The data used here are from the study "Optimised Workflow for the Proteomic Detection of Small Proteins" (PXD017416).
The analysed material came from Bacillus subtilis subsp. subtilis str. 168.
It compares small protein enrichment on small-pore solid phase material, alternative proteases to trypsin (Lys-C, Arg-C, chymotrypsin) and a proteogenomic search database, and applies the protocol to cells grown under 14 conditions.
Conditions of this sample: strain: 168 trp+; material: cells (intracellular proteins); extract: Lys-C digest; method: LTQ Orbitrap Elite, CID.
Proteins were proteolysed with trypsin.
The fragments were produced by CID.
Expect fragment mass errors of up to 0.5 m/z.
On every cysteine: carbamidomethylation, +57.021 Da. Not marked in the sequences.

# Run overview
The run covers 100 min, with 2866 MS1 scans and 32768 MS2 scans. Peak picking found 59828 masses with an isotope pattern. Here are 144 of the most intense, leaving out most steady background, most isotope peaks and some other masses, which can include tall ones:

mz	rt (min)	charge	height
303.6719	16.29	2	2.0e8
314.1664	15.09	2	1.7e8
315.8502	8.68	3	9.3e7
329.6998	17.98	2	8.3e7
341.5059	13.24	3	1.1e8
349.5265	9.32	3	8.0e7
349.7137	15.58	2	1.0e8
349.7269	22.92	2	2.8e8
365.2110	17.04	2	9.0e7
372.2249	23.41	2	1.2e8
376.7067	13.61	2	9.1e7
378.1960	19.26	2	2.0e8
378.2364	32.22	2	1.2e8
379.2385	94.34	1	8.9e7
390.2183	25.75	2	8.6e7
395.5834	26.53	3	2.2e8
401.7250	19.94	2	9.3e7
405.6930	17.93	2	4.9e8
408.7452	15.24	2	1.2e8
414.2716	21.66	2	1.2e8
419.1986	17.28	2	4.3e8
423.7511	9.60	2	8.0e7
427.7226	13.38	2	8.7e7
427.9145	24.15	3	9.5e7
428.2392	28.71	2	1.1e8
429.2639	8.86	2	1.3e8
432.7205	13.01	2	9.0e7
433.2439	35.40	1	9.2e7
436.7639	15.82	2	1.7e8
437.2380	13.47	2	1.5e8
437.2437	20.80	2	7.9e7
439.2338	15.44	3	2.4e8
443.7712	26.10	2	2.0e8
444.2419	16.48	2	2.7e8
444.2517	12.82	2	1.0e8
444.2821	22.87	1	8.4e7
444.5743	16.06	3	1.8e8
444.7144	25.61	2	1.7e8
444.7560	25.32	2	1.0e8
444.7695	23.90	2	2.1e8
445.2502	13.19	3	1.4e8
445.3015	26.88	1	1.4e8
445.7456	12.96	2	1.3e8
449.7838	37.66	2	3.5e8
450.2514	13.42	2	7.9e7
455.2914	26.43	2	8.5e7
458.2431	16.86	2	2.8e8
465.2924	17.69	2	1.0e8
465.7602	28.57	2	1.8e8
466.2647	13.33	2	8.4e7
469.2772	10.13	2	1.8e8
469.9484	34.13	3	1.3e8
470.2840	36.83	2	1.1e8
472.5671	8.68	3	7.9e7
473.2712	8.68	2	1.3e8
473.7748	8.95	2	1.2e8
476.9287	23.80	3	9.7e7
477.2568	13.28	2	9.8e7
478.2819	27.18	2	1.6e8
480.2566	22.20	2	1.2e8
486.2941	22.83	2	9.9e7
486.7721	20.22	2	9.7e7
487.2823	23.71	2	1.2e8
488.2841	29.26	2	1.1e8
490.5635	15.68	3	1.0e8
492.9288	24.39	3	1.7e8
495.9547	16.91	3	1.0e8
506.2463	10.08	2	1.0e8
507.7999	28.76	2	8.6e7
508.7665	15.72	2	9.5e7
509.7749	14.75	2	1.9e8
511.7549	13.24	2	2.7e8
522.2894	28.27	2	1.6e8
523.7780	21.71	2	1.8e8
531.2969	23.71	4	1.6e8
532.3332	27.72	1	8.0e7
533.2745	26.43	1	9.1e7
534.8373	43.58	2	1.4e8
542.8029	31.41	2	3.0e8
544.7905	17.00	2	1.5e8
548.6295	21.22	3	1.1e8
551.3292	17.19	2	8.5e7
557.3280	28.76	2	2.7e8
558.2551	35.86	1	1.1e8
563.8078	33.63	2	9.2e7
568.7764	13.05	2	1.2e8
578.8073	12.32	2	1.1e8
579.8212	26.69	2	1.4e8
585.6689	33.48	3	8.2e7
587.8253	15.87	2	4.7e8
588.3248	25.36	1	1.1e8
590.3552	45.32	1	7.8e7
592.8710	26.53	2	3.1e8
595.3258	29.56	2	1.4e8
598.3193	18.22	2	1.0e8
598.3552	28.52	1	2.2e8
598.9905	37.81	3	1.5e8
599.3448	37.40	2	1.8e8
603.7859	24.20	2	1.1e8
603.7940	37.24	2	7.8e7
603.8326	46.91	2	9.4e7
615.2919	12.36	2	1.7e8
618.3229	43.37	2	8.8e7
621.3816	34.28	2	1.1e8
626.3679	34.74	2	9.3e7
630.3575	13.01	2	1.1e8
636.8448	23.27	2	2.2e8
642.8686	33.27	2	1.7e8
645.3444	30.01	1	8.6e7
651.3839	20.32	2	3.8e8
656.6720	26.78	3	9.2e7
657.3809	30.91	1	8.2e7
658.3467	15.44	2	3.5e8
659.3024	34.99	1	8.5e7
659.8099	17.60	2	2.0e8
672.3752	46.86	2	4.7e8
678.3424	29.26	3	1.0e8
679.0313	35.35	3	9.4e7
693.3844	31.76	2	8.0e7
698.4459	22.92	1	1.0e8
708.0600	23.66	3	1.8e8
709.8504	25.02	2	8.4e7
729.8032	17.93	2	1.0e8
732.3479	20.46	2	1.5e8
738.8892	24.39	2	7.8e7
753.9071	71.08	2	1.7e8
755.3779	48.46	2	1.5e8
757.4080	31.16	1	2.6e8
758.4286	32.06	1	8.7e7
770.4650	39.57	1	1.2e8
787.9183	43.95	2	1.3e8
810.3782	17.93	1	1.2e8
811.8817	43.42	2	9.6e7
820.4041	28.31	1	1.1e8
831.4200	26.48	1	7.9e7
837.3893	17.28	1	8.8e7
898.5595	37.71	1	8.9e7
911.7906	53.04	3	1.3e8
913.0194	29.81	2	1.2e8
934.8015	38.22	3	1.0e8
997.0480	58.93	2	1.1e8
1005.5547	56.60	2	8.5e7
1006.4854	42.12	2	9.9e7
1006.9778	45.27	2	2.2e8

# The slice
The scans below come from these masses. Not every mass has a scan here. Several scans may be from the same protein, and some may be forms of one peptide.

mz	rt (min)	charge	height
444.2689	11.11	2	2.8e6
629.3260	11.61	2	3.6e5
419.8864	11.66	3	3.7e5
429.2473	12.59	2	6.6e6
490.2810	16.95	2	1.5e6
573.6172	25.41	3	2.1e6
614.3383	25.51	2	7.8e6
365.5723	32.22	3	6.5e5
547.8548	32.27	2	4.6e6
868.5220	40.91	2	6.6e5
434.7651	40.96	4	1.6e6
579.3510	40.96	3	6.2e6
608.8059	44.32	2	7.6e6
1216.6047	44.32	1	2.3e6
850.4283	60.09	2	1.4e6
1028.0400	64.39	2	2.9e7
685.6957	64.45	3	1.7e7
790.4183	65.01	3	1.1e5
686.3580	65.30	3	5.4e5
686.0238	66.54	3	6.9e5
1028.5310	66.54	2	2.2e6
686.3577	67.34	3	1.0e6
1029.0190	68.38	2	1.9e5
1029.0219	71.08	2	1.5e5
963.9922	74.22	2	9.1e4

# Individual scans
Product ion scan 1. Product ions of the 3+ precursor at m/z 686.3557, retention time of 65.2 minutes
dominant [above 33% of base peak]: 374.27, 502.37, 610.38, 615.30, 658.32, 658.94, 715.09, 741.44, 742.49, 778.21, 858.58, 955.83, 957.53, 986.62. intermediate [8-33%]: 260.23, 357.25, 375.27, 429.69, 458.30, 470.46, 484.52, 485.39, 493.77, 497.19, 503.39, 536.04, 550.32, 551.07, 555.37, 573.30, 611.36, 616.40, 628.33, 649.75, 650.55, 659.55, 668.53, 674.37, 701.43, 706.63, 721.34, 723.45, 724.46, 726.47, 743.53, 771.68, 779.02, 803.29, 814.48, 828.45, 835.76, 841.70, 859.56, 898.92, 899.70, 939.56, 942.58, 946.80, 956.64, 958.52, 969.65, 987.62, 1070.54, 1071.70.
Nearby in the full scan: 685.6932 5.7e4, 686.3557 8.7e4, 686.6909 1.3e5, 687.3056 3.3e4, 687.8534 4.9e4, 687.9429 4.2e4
Best match: EGAEQIISEIQN[Deamidated]QLQNLK at M+1
Estimated confidence: high
Runners-up: none in contention
Protein: Transition state regulatory protein AbrB (abrB, P08874)
What each peak is: 260.23 -> y2; 374.27 -> y3; 502.37 -> y4; 743.53 -> y6; 858.58 -> y7; 986.62 -> y8; 550.32 -> y9^2; 658.32 -> y11^2; 715.09 -> y12^2; 771.68 -> y13^2; 835.76 -> y14^2; 628.33 -> b6; 741.44 -> b7; 828.45 -> b8; 957.53 -> b9; 1070.54 -> b10; 536.04 -> b10^2; 721.34 -> b13^2; 778.21 -> b14^2; 898.92 -> b16^2; 955.83 -> b17^2; 357.25 -> y3-NH3; 726.47 -> y6-NH3; 610.38 -> b6-H2O; 723.45 -> b7-H2O; 470.46 -> b9-H2O^2; 615.30 -> y5 or y10^2; 375.27 -> y3 iso1; 503.39 -> y4 iso1; 742.49 -> b7 iso1; 859.56 -> y7 iso1; 958.52 -> b9 iso1; 987.62 -> y8 iso1; 1071.70 -> b10 iso1

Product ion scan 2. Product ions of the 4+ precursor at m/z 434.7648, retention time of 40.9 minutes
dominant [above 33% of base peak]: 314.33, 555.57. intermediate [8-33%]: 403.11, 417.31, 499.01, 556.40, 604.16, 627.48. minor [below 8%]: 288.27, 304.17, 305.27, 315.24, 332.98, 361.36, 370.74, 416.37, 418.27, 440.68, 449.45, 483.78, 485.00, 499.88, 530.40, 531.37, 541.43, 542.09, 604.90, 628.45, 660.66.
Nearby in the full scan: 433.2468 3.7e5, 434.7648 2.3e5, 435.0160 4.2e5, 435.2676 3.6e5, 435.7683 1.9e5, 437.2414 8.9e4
Best match: KVDELGRVVIPIELR
Estimated confidence: high
Runners-up: none in contention
Protein: Transition state regulatory protein AbrB (abrB, P08874)
What each peak is: 288.27 -> y2; 417.31 -> y3; 530.40 -> y4; 627.48 -> y5; 314.33 -> y5^2; 499.01 -> b9^2; 555.57 -> b10^2; 604.16 -> b11^2; 403.11 -> b11^3; 660.66 -> b12^2; 418.27 -> y3 iso1; 531.37 -> y4 iso1; 628.45 -> y5 iso1

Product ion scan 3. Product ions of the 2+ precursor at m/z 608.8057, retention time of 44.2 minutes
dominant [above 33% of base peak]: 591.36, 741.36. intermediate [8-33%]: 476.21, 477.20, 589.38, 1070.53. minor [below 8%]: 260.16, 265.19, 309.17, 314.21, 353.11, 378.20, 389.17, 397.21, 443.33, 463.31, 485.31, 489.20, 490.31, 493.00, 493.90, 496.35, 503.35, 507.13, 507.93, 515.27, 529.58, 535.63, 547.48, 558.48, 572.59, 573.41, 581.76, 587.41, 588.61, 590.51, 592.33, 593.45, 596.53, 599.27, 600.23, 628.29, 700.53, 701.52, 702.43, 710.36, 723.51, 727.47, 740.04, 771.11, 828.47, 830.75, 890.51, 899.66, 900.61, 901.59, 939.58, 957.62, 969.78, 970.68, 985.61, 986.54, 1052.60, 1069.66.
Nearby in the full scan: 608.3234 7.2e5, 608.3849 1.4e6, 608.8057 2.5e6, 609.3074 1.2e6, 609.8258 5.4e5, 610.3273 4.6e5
Best match: EGAEQIISEIQ
Estimated confidence: very high
Runners-up: none in contention
Protein: Transition state regulatory protein AbrB (abrB, P08874)
What each peak is: 260.16 -> y2; 389.17 -> y3; 476.21 -> y4; 589.38 -> y5; 702.43 -> y6; 515.27 -> b5; 628.29 -> b6; 741.36 -> b7; 828.47 -> b8; 1070.53 -> b10; 477.20 -> y4 iso1

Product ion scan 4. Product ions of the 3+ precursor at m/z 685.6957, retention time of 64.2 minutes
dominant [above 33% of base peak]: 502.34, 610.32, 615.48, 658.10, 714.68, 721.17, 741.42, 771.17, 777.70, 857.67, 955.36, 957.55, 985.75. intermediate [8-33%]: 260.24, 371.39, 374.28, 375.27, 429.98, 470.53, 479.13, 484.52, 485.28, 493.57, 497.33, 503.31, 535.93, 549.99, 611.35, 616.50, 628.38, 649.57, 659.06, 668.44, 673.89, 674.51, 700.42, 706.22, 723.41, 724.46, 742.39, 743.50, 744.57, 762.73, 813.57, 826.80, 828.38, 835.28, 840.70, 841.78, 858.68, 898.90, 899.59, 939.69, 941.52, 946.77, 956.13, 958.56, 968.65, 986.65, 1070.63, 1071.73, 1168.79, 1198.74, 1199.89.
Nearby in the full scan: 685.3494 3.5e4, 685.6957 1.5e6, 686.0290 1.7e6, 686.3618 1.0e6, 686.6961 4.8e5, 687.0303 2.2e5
Against scan 3, this peptide measures about 838.47 Da heavier. The peaks in common include scan 3's b6, b7 and b10.
Best match: EGAEQIISEIQNQLQNLK
Estimated confidence: very high
Runners-up: none in contention
Protein: Transition state regulatory protein AbrB (abrB, P08874)
What each peak is: 260.24 -> y2; 374.28 -> y3; 502.34 -> y4; 615.48 -> y5; 743.50 -> y6; 857.67 -> y7; 985.75 -> y8; 493.57 -> y8^2; 549.99 -> y9^2; 658.10 -> y11^2; 714.68 -> y12^2; 771.17 -> y13^2; 835.28 -> y14^2; 899.59 -> y15^2; 628.38 -> b6; 741.42 -> b7; 957.55 -> b9; 1070.63 -> b10; 535.93 -> b10^2; 1198.74 -> b11; 721.17 -> b13^2; 777.70 -> b14^2; 841.78 -> b15^2; 955.36 -> b17^2; 968.65 -> y8-NH3; 497.33 -> b5-H2O; 610.32 -> b6-H2O; 723.41 -> b7-H2O; 470.53 -> b9-H2O^2; 375.27 -> y3 iso1; 503.31 -> y4 iso1; 616.50 -> y5 iso1; 742.39 -> b7 iso1; 958.56 -> b9 iso1; 986.65 -> y8 iso1

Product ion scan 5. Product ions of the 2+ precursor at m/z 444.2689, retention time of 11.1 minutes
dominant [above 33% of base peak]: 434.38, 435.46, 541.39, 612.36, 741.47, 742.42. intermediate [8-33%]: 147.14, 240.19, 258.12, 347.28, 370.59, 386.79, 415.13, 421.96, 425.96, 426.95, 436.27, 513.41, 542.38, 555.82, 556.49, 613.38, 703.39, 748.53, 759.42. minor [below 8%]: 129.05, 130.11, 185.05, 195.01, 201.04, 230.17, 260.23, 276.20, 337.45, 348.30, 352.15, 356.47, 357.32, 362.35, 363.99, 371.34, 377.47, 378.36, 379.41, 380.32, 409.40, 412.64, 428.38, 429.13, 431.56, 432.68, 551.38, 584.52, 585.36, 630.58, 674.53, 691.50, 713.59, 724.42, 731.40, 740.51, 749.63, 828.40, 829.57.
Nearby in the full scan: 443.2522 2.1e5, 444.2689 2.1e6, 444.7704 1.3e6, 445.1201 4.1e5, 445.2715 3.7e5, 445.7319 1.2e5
Best match: RTLGIAEK
Estimated confidence: very high
Runners-up: none in contention
Protein: Transition state regulatory protein AbrB (abrB, P08874)
What each peak is: 147.14 -> y1; 276.20 -> y2; 347.28 -> y3; 731.40 -> y7; 258.12 -> b2; 428.38 -> b4; 541.39 -> b5; 612.36 -> b6; 741.47 -> b7; 240.19 -> b2-H2O; 724.42 -> b7-NH3; 230.17 -> a2; 513.41 -> a5; 435.46 -> precursor-H2O^2; 542.38 -> b5 iso1; 742.42 -> b7 iso1

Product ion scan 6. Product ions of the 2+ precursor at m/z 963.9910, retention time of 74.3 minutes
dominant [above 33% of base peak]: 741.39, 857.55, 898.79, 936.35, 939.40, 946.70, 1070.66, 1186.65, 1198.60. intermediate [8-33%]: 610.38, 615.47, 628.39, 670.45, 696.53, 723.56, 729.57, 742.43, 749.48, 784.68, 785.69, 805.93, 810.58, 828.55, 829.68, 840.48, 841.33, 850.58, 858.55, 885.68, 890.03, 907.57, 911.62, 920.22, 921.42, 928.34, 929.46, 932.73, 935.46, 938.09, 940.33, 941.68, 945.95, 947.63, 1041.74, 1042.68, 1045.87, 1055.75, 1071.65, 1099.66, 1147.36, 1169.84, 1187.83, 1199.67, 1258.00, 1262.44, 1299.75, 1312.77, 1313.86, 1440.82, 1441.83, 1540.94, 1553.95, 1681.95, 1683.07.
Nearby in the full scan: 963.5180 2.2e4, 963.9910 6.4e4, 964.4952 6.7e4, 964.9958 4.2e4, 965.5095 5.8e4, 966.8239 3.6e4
Relative to scan 4, the neutral mass is about 128.10 Da lighter. The peaks in common include scan 4's b6, b7, b10 and b11. Shifted by that mass: that scan's y6 to 615.47 (y5 here), y7 to 729.57 (y6 here), y8 to 857.55 (y7 here).
Best match: EGAEQIISEIQNQLQNL
Estimated confidence: very high
Runners-up: none in contention
Protein: Transition state regulatory protein AbrB (abrB, P08874)
What each peak is: 615.47 -> y5; 729.57 -> y6; 857.55 -> y7; 1099.66 -> y9; 1186.65 -> y10; 1299.75 -> y11; 1540.94 -> y13; 628.39 -> b6; 741.39 -> b7; 828.55 -> b8; 1070.66 -> b10; 1198.60 -> b11; 1312.77 -> b12; 1440.82 -> b13; 1553.95 -> b14; 1681.95 -> b15; 840.48 -> y7-NH3; 610.38 -> b6-H2O; 810.58 -> b8-H2O; 742.43 -> b7 iso1; 841.33 -> y7-NH3 iso1; 858.55 -> y7 iso1; 1071.65 -> b10 iso1; 1187.83 -> y10 iso1; 1199.67 -> b11 iso1; 1313.86 -> b12 iso1; 1441.83 -> b13 iso1; 1683.07 -> b15 iso1

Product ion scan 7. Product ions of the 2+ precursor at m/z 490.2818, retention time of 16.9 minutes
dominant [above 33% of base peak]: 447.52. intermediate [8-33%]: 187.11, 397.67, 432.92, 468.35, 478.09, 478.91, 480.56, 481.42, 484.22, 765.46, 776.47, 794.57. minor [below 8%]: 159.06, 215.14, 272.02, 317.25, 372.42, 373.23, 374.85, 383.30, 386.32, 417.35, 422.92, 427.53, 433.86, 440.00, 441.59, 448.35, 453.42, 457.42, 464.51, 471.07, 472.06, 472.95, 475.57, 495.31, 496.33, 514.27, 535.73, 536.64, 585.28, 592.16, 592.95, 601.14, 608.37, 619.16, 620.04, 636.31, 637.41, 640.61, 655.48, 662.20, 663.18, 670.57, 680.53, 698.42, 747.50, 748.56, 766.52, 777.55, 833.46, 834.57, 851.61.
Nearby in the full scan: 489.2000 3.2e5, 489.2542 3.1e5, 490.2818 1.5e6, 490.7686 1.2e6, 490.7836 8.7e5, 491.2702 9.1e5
Best match: TIERYLGK
Estimated confidence: very high
Runners-up: none in contention
Protein: DNA topoisomerase 1 (topA, P39814)
What each peak is: 317.25 -> y3; 765.46 -> y6; 215.14 -> b2; 776.47 -> b6; 833.46 -> b7; 747.50 -> y6-H2O; 187.11 -> a2 or y2-NH3; 766.52 -> y6 iso1; 777.55 -> b6 iso1; 834.57 -> b7 iso1

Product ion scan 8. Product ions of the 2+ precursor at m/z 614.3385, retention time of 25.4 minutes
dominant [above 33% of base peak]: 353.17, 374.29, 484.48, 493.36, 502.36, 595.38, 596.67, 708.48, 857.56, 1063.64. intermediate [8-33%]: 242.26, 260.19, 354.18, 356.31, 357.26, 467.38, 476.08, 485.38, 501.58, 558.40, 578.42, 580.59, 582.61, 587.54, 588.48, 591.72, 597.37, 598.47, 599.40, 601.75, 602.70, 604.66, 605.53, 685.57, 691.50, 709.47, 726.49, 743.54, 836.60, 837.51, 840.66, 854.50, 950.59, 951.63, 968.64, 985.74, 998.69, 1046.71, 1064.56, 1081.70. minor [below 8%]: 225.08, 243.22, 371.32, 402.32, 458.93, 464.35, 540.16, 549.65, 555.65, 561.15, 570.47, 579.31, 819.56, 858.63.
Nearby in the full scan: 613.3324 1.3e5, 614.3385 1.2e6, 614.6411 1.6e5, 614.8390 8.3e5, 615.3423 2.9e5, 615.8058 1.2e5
Compared with scan 4, the neutral mass is about 827.40 Da lighter. The peaks in common include that scan's y2, y3, y4, y6, y7, y8 and y8^2. Moved by the same mass: that scan's b11 to 371.32 (b3 here).
Best match: EIQNQLQNLK
Estimated confidence: very high
Runners-up: none in contention
Protein: Transition state regulatory protein AbrB (abrB, P08874)
What each peak is: 260.19 -> y2; 374.29 -> y3; 502.36 -> y4; 743.54 -> y6; 857.56 -> y7; 985.74 -> y8; 493.36 -> y8^2; 371.32 -> b3; 726.49 -> b6; 854.50 -> b7; 242.26 -> y2-H2O; 356.31 -> y3-H2O; 225.08 -> b2-H2O; 353.17 -> b3-H2O; 467.38 -> b4-H2O; 595.38 -> b5-H2O; 708.48 -> b6-H2O; 836.60 -> b7-H2O; 950.59 -> b8-H2O; 1063.64 -> b9-H2O; 968.64 -> b8 or y8-NH3; 1081.70 -> b9 or y9-NH3; 858.63 -> y7 iso1; 951.63 -> b8-H2O iso1; 1064.56 -> b9-H2O iso1

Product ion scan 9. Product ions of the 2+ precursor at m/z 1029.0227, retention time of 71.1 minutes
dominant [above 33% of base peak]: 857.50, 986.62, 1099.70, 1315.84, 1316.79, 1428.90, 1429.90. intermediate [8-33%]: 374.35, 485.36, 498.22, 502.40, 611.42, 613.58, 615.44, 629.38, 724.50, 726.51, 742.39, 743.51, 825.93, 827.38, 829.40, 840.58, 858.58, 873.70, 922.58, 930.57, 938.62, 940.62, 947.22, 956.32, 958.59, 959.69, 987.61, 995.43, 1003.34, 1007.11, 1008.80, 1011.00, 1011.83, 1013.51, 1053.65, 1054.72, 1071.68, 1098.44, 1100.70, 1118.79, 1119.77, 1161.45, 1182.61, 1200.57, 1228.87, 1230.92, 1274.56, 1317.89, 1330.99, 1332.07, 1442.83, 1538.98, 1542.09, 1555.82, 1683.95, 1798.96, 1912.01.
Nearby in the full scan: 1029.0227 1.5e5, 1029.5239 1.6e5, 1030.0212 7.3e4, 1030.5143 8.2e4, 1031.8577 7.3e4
Compared with scan 4, the neutral mass is about 1.97 Da heavier. Recurring here: that scan's y3, y4, y5 and y7.
Best match: EGAEQ[Deamidated]IISEIQ[Deamidated]NQLQNLK
Estimated confidence: high
Runners-up: none in contention
Protein: Transition state regulatory protein AbrB (abrB, P08874)
What each peak is: 374.35 -> y3; 502.40 -> y4; 615.44 -> y5; 857.50 -> y7; 986.62 -> y8; 1099.70 -> y9; 1228.87 -> y10; 1315.84 -> y11; 1428.90 -> y12; 1542.09 -> y13; 629.38 -> b6; 742.39 -> b7; 829.40 -> b8; 958.59 -> b9; 1071.68 -> b10; 1200.57 -> b11; 1442.83 -> b13; 1555.82 -> b14; 1683.95 -> b15; 485.36 -> y4-NH3; 726.51 -> y6-NH3; 840.58 -> y7-NH3; 498.22 -> b5-H2O; 611.42 -> b6-H2O; 724.50 -> b7-H2O; 940.62 -> b9-H2O; 1053.65 -> b10-H2O; 1182.61 -> b11-H2O; 930.57 -> a9; 858.58 -> y7 iso1; 959.69 -> b9 iso1; 987.61 -> y8 iso1; 1054.72 -> b10-H2O iso1; 1100.70 -> y9 iso1; 1316.79 -> y11 iso1; 1429.90 -> y12 iso1

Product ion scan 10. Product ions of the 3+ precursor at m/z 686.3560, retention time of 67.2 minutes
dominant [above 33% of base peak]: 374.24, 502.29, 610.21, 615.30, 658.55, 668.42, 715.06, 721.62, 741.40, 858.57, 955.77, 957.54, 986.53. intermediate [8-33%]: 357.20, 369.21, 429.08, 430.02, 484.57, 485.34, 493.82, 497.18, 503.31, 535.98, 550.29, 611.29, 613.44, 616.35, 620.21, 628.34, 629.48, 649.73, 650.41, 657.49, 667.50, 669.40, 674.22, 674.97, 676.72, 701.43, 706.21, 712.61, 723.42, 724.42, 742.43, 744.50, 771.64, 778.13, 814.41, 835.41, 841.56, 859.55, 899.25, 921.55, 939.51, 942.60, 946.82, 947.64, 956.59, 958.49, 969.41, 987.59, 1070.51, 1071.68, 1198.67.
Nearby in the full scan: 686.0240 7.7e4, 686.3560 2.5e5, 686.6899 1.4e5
Best match: EGAEQIISEIQNQLQN[Deamidated]LK at M+1
Estimated confidence: low
Runners-up: EGAEQIISEIQ[Deamidated]NQLQNLK at M+1 - low
Protein: Transition state regulatory protein AbrB (abrB, P08874)
What each peak is for the leading candidate: 503.31 -> y4; 744.50 -> y6; 858.57 -> y7; 430.02 -> y7^2; 986.53 -> y8; 493.82 -> y8^2; 550.29 -> y9^2; 615.30 -> y10^2; 658.55 -> y11^2; 715.06 -> y12^2; 771.64 -> y13^2; 835.41 -> y14^2; 628.34 -> b6; 741.40 -> b7; 957.54 -> b9; 1070.51 -> b10; 535.98 -> b10^2; 1198.67 -> b11; 899.25 -> b16^2; 955.77 -> b17^2; 357.20 -> y3-H2O; 485.34 -> y4-H2O; 369.21 -> b4-H2O; 723.42 -> b7-H2O; 939.51 -> b9-H2O; 841.56 -> b15^2 or y7-NH3; 629.48 -> b6 iso1; 742.43 -> b7 iso1; 859.55 -> y7 iso1; 958.49 -> b9 iso1; 987.59 -> y8 iso1; 1071.68 -> b10 iso1

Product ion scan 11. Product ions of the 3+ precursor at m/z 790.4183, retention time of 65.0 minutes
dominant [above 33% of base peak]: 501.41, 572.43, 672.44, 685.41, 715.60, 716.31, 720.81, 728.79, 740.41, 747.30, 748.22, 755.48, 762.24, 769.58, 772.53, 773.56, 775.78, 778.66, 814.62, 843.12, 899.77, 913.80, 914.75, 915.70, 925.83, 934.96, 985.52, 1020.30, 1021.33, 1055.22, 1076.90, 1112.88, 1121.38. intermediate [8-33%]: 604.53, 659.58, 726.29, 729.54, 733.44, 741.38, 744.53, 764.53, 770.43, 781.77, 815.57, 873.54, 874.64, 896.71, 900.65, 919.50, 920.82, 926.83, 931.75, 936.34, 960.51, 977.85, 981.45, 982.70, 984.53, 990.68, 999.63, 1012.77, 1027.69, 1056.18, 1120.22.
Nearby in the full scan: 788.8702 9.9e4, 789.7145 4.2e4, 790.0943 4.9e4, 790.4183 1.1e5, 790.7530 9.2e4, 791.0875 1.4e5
Best match: AVEDKLEDANEEIVELAVALAK
Estimated confidence: very high
Runners-up: none in contention
Protein: Probable flagellar assembly protein FliH (fliH, P23449)
What each peak is: 501.41 -> y5; 572.43 -> y6; 685.41 -> y7; 814.62 -> y8; 672.44 -> b12^2; 728.79 -> b13^2; 778.66 -> b14^2; 843.12 -> b15^2; 899.77 -> b16^2; 934.96 -> b17^2; 984.53 -> b18^2; 1020.30 -> b19^2; 1076.90 -> b20^2; 913.80 -> y9 or y17^2; 815.57 -> y8 iso1

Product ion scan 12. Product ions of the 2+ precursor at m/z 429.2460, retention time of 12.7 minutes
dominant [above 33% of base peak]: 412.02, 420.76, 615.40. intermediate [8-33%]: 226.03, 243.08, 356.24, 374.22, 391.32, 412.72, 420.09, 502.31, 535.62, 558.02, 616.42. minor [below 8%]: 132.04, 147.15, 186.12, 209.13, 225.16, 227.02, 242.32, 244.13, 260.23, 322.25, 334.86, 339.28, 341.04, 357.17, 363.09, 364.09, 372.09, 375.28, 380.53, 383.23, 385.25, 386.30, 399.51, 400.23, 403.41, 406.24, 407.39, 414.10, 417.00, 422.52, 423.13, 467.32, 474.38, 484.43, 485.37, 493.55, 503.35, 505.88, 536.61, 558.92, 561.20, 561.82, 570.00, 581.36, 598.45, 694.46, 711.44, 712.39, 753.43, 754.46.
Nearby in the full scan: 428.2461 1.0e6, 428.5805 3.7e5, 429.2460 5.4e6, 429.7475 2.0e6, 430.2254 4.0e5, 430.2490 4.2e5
Relative to scan 8, the neutral mass is about 370.18 Da lighter. Recurring here: scan 8's y2, y3 and y4. Shifted by that mass: that scan's b6 to 356.24 (b3 here), y8 to 615.40 (y5 here).
Best match: NQLQNLK
Estimated confidence: very high
Runners-up: none in contention
Protein: Transition state regulatory protein AbrB (abrB, P08874)
What each peak is: 147.15 -> y1; 260.23 -> y2; 374.22 -> y3; 502.31 -> y4; 615.40 -> y5; 243.08 -> b2; 356.24 -> b3; 711.44 -> b6; 225.16 -> b2-H2O; 226.03 -> b2-NH3; 420.09 -> precursor-H2O^2; 375.28 -> y3 iso1; 503.35 -> y4 iso1; 616.42 -> y5 iso1

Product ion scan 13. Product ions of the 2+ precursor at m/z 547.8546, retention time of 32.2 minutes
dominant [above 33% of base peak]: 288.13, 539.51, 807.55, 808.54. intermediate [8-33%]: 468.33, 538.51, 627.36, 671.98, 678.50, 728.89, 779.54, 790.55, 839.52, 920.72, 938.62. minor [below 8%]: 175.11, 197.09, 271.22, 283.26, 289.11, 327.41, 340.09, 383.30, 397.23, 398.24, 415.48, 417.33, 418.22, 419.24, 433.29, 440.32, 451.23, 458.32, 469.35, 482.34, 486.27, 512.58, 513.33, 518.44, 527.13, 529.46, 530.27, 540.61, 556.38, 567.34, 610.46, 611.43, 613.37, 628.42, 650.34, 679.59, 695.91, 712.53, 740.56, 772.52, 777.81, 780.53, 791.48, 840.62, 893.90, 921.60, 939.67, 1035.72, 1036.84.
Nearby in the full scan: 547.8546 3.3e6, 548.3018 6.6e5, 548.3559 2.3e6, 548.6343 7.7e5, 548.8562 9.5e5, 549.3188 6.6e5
Compared with scan 2, the neutral mass is about 641.34 Da lighter. Recurring here: that scan's y2, y3, y4 and y5.
Best match: RVVIPIELR
Estimated confidence: very high
Runners-up: none in contention
Protein: Transition state regulatory protein AbrB (abrB, P08874)
What each peak is: 175.11 -> y1; 288.13 -> y2; 417.33 -> y3; 530.27 -> y4; 627.36 -> y5; 740.56 -> y6; 839.52 -> y7; 938.62 -> y8; 468.33 -> b4; 678.50 -> b6; 807.55 -> b7; 920.72 -> b8; 271.22 -> y2-NH3; 513.33 -> y4-NH3; 451.23 -> b4-NH3; 790.55 -> b7-NH3; 440.32 -> a4; 779.54 -> a7; 469.35 -> b4 iso1; 628.42 -> y5 iso1; 679.59 -> b6 iso1; 791.48 -> b7-NH3 iso1; 808.54 -> b7 iso1; 840.62 -> y7 iso1; 939.67 -> y8 iso1

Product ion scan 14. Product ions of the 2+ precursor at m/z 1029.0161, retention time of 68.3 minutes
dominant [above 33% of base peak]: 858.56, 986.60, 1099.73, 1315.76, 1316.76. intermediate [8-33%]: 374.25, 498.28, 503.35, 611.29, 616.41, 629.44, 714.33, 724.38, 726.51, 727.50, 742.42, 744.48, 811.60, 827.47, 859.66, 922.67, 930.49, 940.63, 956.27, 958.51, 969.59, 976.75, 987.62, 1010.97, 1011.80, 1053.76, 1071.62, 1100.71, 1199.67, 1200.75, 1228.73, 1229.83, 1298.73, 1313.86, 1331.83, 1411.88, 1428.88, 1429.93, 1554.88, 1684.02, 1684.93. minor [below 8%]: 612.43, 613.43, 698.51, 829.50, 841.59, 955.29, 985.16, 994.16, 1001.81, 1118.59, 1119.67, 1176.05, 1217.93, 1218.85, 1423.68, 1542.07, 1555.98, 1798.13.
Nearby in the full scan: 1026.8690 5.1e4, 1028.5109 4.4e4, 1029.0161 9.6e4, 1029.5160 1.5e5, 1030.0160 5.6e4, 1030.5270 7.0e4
The same precursor as scan 9, but 3 min earlier. A modification may sit on another residue here, which would move the fragments between the two sites. Shared peaks include that scan's b15, y3, y8, y9, y10, y11, y12 and y13.
Best match: EGAEQ[Deamidated]IISEIQNQLQ[Deamidated]NLK
Estimated confidence: moderate
Runners-up: EGAEQ[Deamidated]IISEIQNQLQN[Deamidated]LK - very low
Protein: Transition state regulatory protein AbrB (abrB, P08874), if the peptide is right
What each peak is for the leading candidate: 374.25 -> y3; 503.35 -> y4; 616.41 -> y5; 744.48 -> y6; 858.56 -> y7; 986.60 -> y8; 1099.73 -> y9; 1228.73 -> y10; 1315.76 -> y11; 1428.88 -> y12; 1542.07 -> y13; 629.44 -> b6; 742.42 -> b7; 829.50 -> b8; 958.51 -> b9; 1071.62 -> b10; 1199.67 -> b11; 1554.88 -> b14; 1684.02 -> b15; 1798.13 -> b16; 726.51 -> y6-H2O; 841.59 -> y7-NH3; 969.59 -> y8-NH3; 1298.73 -> y11-NH3; 1411.88 -> y12-NH3; 498.28 -> b5-H2O; 611.29 -> b6-H2O; 724.38 -> b7-H2O; 811.60 -> b8-H2O; 1423.68 -> b13-H2O; 930.49 -> a9; 859.66 -> y7 iso1; 987.62 -> y8 iso1; 1100.71 -> y9 iso1; 1200.75 -> b11 iso1; 1229.83 -> y10 iso1; 1316.76 -> y11 iso1; 1429.93 -> y12 iso1; 1555.98 -> b14 iso1; 1684.93 -> b15 iso1

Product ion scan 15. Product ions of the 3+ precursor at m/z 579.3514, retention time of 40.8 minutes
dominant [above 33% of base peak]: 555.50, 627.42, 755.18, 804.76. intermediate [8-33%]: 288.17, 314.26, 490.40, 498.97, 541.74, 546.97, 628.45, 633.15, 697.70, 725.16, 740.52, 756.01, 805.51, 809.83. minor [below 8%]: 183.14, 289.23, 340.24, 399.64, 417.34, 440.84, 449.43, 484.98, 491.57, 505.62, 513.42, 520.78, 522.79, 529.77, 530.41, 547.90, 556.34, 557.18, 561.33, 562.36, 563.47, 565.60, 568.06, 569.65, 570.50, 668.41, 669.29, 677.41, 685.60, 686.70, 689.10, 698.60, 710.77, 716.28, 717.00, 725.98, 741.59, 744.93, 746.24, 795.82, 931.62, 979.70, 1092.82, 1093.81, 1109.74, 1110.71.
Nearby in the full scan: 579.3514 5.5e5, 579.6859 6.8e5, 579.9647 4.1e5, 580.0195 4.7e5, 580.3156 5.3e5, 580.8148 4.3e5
Same neutral mass as scan 2, at another charge and at about the same time. Shared peaks include that scan's b9^2, b10^2, y2, y3, y4, y5 and y5^2.
Best match: KVDELGRVVIPIELR
Estimated confidence: very high
Runners-up: none in contention
Protein: Transition state regulatory protein AbrB (abrB, P08874)
What each peak is: 288.17 -> y2; 417.34 -> y3; 530.41 -> y4; 627.42 -> y5; 314.26 -> y5^2; 740.52 -> y6; 633.15 -> y11^2; 697.70 -> y12^2; 755.18 -> y13^2; 804.76 -> y14^2; 449.43 -> b8^2; 498.97 -> b9^2; 1109.74 -> b10; 555.50 -> b10^2; 725.16 -> b13^2; 628.45 -> y5 iso1; 741.59 -> y6 iso1; 1110.71 -> b10 iso1

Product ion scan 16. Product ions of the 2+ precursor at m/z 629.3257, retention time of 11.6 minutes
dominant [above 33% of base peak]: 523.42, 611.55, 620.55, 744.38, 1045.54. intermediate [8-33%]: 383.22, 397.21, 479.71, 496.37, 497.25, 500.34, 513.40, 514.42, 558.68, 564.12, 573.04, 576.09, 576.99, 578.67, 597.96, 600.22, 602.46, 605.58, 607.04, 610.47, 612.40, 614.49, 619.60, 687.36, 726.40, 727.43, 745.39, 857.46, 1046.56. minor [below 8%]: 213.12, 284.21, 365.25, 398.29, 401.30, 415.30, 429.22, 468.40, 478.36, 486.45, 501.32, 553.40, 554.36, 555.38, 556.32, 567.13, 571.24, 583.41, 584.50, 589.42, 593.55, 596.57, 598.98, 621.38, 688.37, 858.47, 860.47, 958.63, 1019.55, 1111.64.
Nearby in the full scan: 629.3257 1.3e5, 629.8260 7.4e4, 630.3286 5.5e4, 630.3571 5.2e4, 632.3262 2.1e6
Best match: IVSTIGSSDNHK
Estimated confidence: very high
Runners-up: none in contention
Protein: Flotillin-like protein FloA (floA, P54466)
What each peak is: 284.21 -> y2; 398.29 -> y3; 513.40 -> y4; 600.22 -> y5; 687.36 -> y6; 744.38 -> y7; 857.46 -> y8; 429.22 -> y8^2; 958.63 -> y9; 479.71 -> y9^2; 1045.54 -> y10; 523.42 -> y10^2; 573.04 -> y11^2; 213.12 -> b2; 401.30 -> b4; 514.42 -> b5; 860.47 -> b9; 1111.64 -> b11; 726.40 -> y7-H2O; 383.22 -> b4-H2O; 496.37 -> b5-H2O; 553.40 -> b6-H2O; 554.36 -> b6-NH3; 727.43 -> b8-H2O; 486.45 -> a5; 620.55 -> precursor-H2O^2; 688.37 -> y6 iso1; 858.47 -> y8 iso1; 1046.56 -> y10 iso1

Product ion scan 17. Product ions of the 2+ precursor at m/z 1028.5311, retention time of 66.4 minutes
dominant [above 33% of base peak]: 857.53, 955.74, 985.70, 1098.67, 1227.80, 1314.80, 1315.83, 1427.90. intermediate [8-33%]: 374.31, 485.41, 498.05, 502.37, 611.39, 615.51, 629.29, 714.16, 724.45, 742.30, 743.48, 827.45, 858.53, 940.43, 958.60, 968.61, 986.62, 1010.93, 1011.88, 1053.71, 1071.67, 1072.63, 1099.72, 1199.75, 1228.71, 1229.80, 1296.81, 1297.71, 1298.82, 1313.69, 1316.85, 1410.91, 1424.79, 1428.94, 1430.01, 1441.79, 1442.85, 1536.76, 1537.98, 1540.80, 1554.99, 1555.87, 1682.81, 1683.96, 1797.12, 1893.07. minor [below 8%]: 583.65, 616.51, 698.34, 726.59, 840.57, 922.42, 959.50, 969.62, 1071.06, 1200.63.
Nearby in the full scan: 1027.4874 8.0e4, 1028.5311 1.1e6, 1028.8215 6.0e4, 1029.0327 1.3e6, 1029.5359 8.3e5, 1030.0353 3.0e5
Against scan 9, this peptide measures about 0.98 Da lighter. Recurring here: that scan's b6, b7, b9, b10, y3, y4, y5 and y7.
Best match: EGAEQ[Deamidated]IISEIQNQLQNLK
Estimated confidence: high
Runners-up: none in contention
Protein: Transition state regulatory protein AbrB (abrB, P08874)
What each peak is: 374.31 -> y3; 502.37 -> y4; 615.51 -> y5; 857.53 -> y7; 985.70 -> y8; 1098.67 -> y9; 1227.80 -> y10; 1314.80 -> y11; 1427.90 -> y12; 1540.80 -> y13; 629.29 -> b6; 742.30 -> b7; 958.60 -> b9; 1071.67 -> b10; 1199.75 -> b11; 1313.69 -> b12; 1441.79 -> b13; 1554.99 -> b14; 1682.81 -> b15; 1797.12 -> b16; 485.41 -> y4-NH3; 726.59 -> y6-NH3; 840.57 -> y7-NH3; 968.61 -> y8-NH3; 1410.91 -> y12-NH3; 611.39 -> b6-H2O; 724.45 -> b7-H2O; 940.43 -> b9-H2O; 1053.71 -> b10-H2O; 1424.79 -> b13-NH3; 1536.76 -> b14-H2O; 1893.07 -> b17-NH3; 1296.81 -> y11-H2O or b12-NH3; 616.51 -> y5 iso1; 858.53 -> y7 iso1; 959.50 -> b9 iso1; 969.62 -> y8-NH3 iso1; 986.62 -> y8 iso1; 1072.63 -> b10 iso1; 1099.72 -> y9 iso1; 1200.63 -> b11 iso1; 1228.71 -> y10 iso1; 1315.83 -> y11 iso1; 1428.94 -> y12 iso1; 1442.85 -> b13 iso1; 1555.87 -> b14 iso1; 1683.96 -> b15 iso1

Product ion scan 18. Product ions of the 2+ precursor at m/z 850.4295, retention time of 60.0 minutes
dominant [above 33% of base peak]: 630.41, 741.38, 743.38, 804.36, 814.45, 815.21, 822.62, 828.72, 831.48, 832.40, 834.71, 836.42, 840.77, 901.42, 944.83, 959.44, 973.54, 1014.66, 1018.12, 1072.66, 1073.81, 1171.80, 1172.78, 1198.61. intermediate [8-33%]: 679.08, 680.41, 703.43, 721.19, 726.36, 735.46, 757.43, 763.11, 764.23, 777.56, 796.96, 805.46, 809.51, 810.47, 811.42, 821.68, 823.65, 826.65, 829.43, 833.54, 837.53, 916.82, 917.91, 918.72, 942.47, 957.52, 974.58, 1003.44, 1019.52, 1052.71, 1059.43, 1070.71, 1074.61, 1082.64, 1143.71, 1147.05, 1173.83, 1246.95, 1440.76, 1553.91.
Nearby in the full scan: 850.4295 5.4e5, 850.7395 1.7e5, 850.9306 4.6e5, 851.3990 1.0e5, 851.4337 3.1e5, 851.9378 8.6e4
Compared with scan 6, this peptide measures about 227.12 Da lighter. The peaks in common include scan 6's b7, b11, b13 and b14. Shifted by that mass: that scan's y7 to 630.41 (y5 here), y10 to 959.44 (y8 here), y11 to 1072.66 (y9 here).
Best match: EGAEQIISEIQNQLQ
Estimated confidence: very high
Runners-up: none in contention
Protein: Transition state regulatory protein AbrB (abrB, P08874)
What each peak is: 630.41 -> y5; 743.38 -> y6; 959.44 -> y8; 1072.66 -> y9; 741.38 -> b7; 957.52 -> b9; 1198.61 -> b11; 1440.76 -> b13; 1553.91 -> b14; 726.36 -> y6-NH3; 942.47 -> y8-NH3; 810.47 -> b8-H2O; 1073.81 -> y9 iso1

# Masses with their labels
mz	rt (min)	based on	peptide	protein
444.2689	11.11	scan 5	RTLGIAEK	abrB
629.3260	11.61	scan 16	IVSTIGSSDNHK	floA
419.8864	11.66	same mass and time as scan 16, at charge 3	IVSTIGSSDNHK	floA
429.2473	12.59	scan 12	NQLQNLK	abrB
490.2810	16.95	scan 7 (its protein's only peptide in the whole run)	TIERYLGK	topA (rests on one peptide)
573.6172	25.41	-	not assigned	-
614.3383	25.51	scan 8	EIQNQLQNLK	abrB
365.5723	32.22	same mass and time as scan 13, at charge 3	RVVIPIELR	abrB
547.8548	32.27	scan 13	RVVIPIELR	abrB
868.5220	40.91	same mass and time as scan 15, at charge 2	KVDELGRVVIPIELR	abrB
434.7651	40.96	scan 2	KVDELGRVVIPIELR	abrB
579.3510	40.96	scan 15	KVDELGRVVIPIELR	abrB
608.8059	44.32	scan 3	EGAEQIISEIQ	abrB
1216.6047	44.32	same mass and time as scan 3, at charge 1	EGAEQIISEIQ	abrB
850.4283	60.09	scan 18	EGAEQIISEIQNQLQ	abrB
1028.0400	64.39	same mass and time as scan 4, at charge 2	EGAEQIISEIQNQLQNLK	abrB
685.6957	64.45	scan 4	EGAEQIISEIQNQLQNLK	abrB
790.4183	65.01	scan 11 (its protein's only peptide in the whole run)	AVEDKLEDANEEIVELAVALAK	fliH (rests on one peptide)
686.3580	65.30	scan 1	EGAEQIISEIQN[Deamidated]QLQNLK at M+1	abrB
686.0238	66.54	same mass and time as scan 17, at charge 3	EGAEQ[Deamidated]IISEIQNQLQNLK	abrB
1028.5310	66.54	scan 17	EGAEQ[Deamidated]IISEIQNQLQNLK	abrB
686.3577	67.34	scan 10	EGAEQIISEIQNQLQN[Deamidated]LK at M+1 (uncertain)	abrB
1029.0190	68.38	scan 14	EGAEQ[Deamidated]IISEIQNQLQ[Deamidated]NLK (uncertain)	abrB, if the peptide is right
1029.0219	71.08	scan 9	EGAEQ[Deamidated]IISEIQ[Deamidated]NQLQNLK	abrB
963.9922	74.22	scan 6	EGAEQIISEIQNQLQNL	abrB

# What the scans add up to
- Scans 1, 2, 3, 4, 5, 6, 8, 9, 10, 12, 13, 15, 17 and 18: 9 peptides of Transition state regulatory protein AbrB (abrB, P08874). These scans cover residues 11-33 and 79-96 of its 96 residues. Scan 14 may belong here too.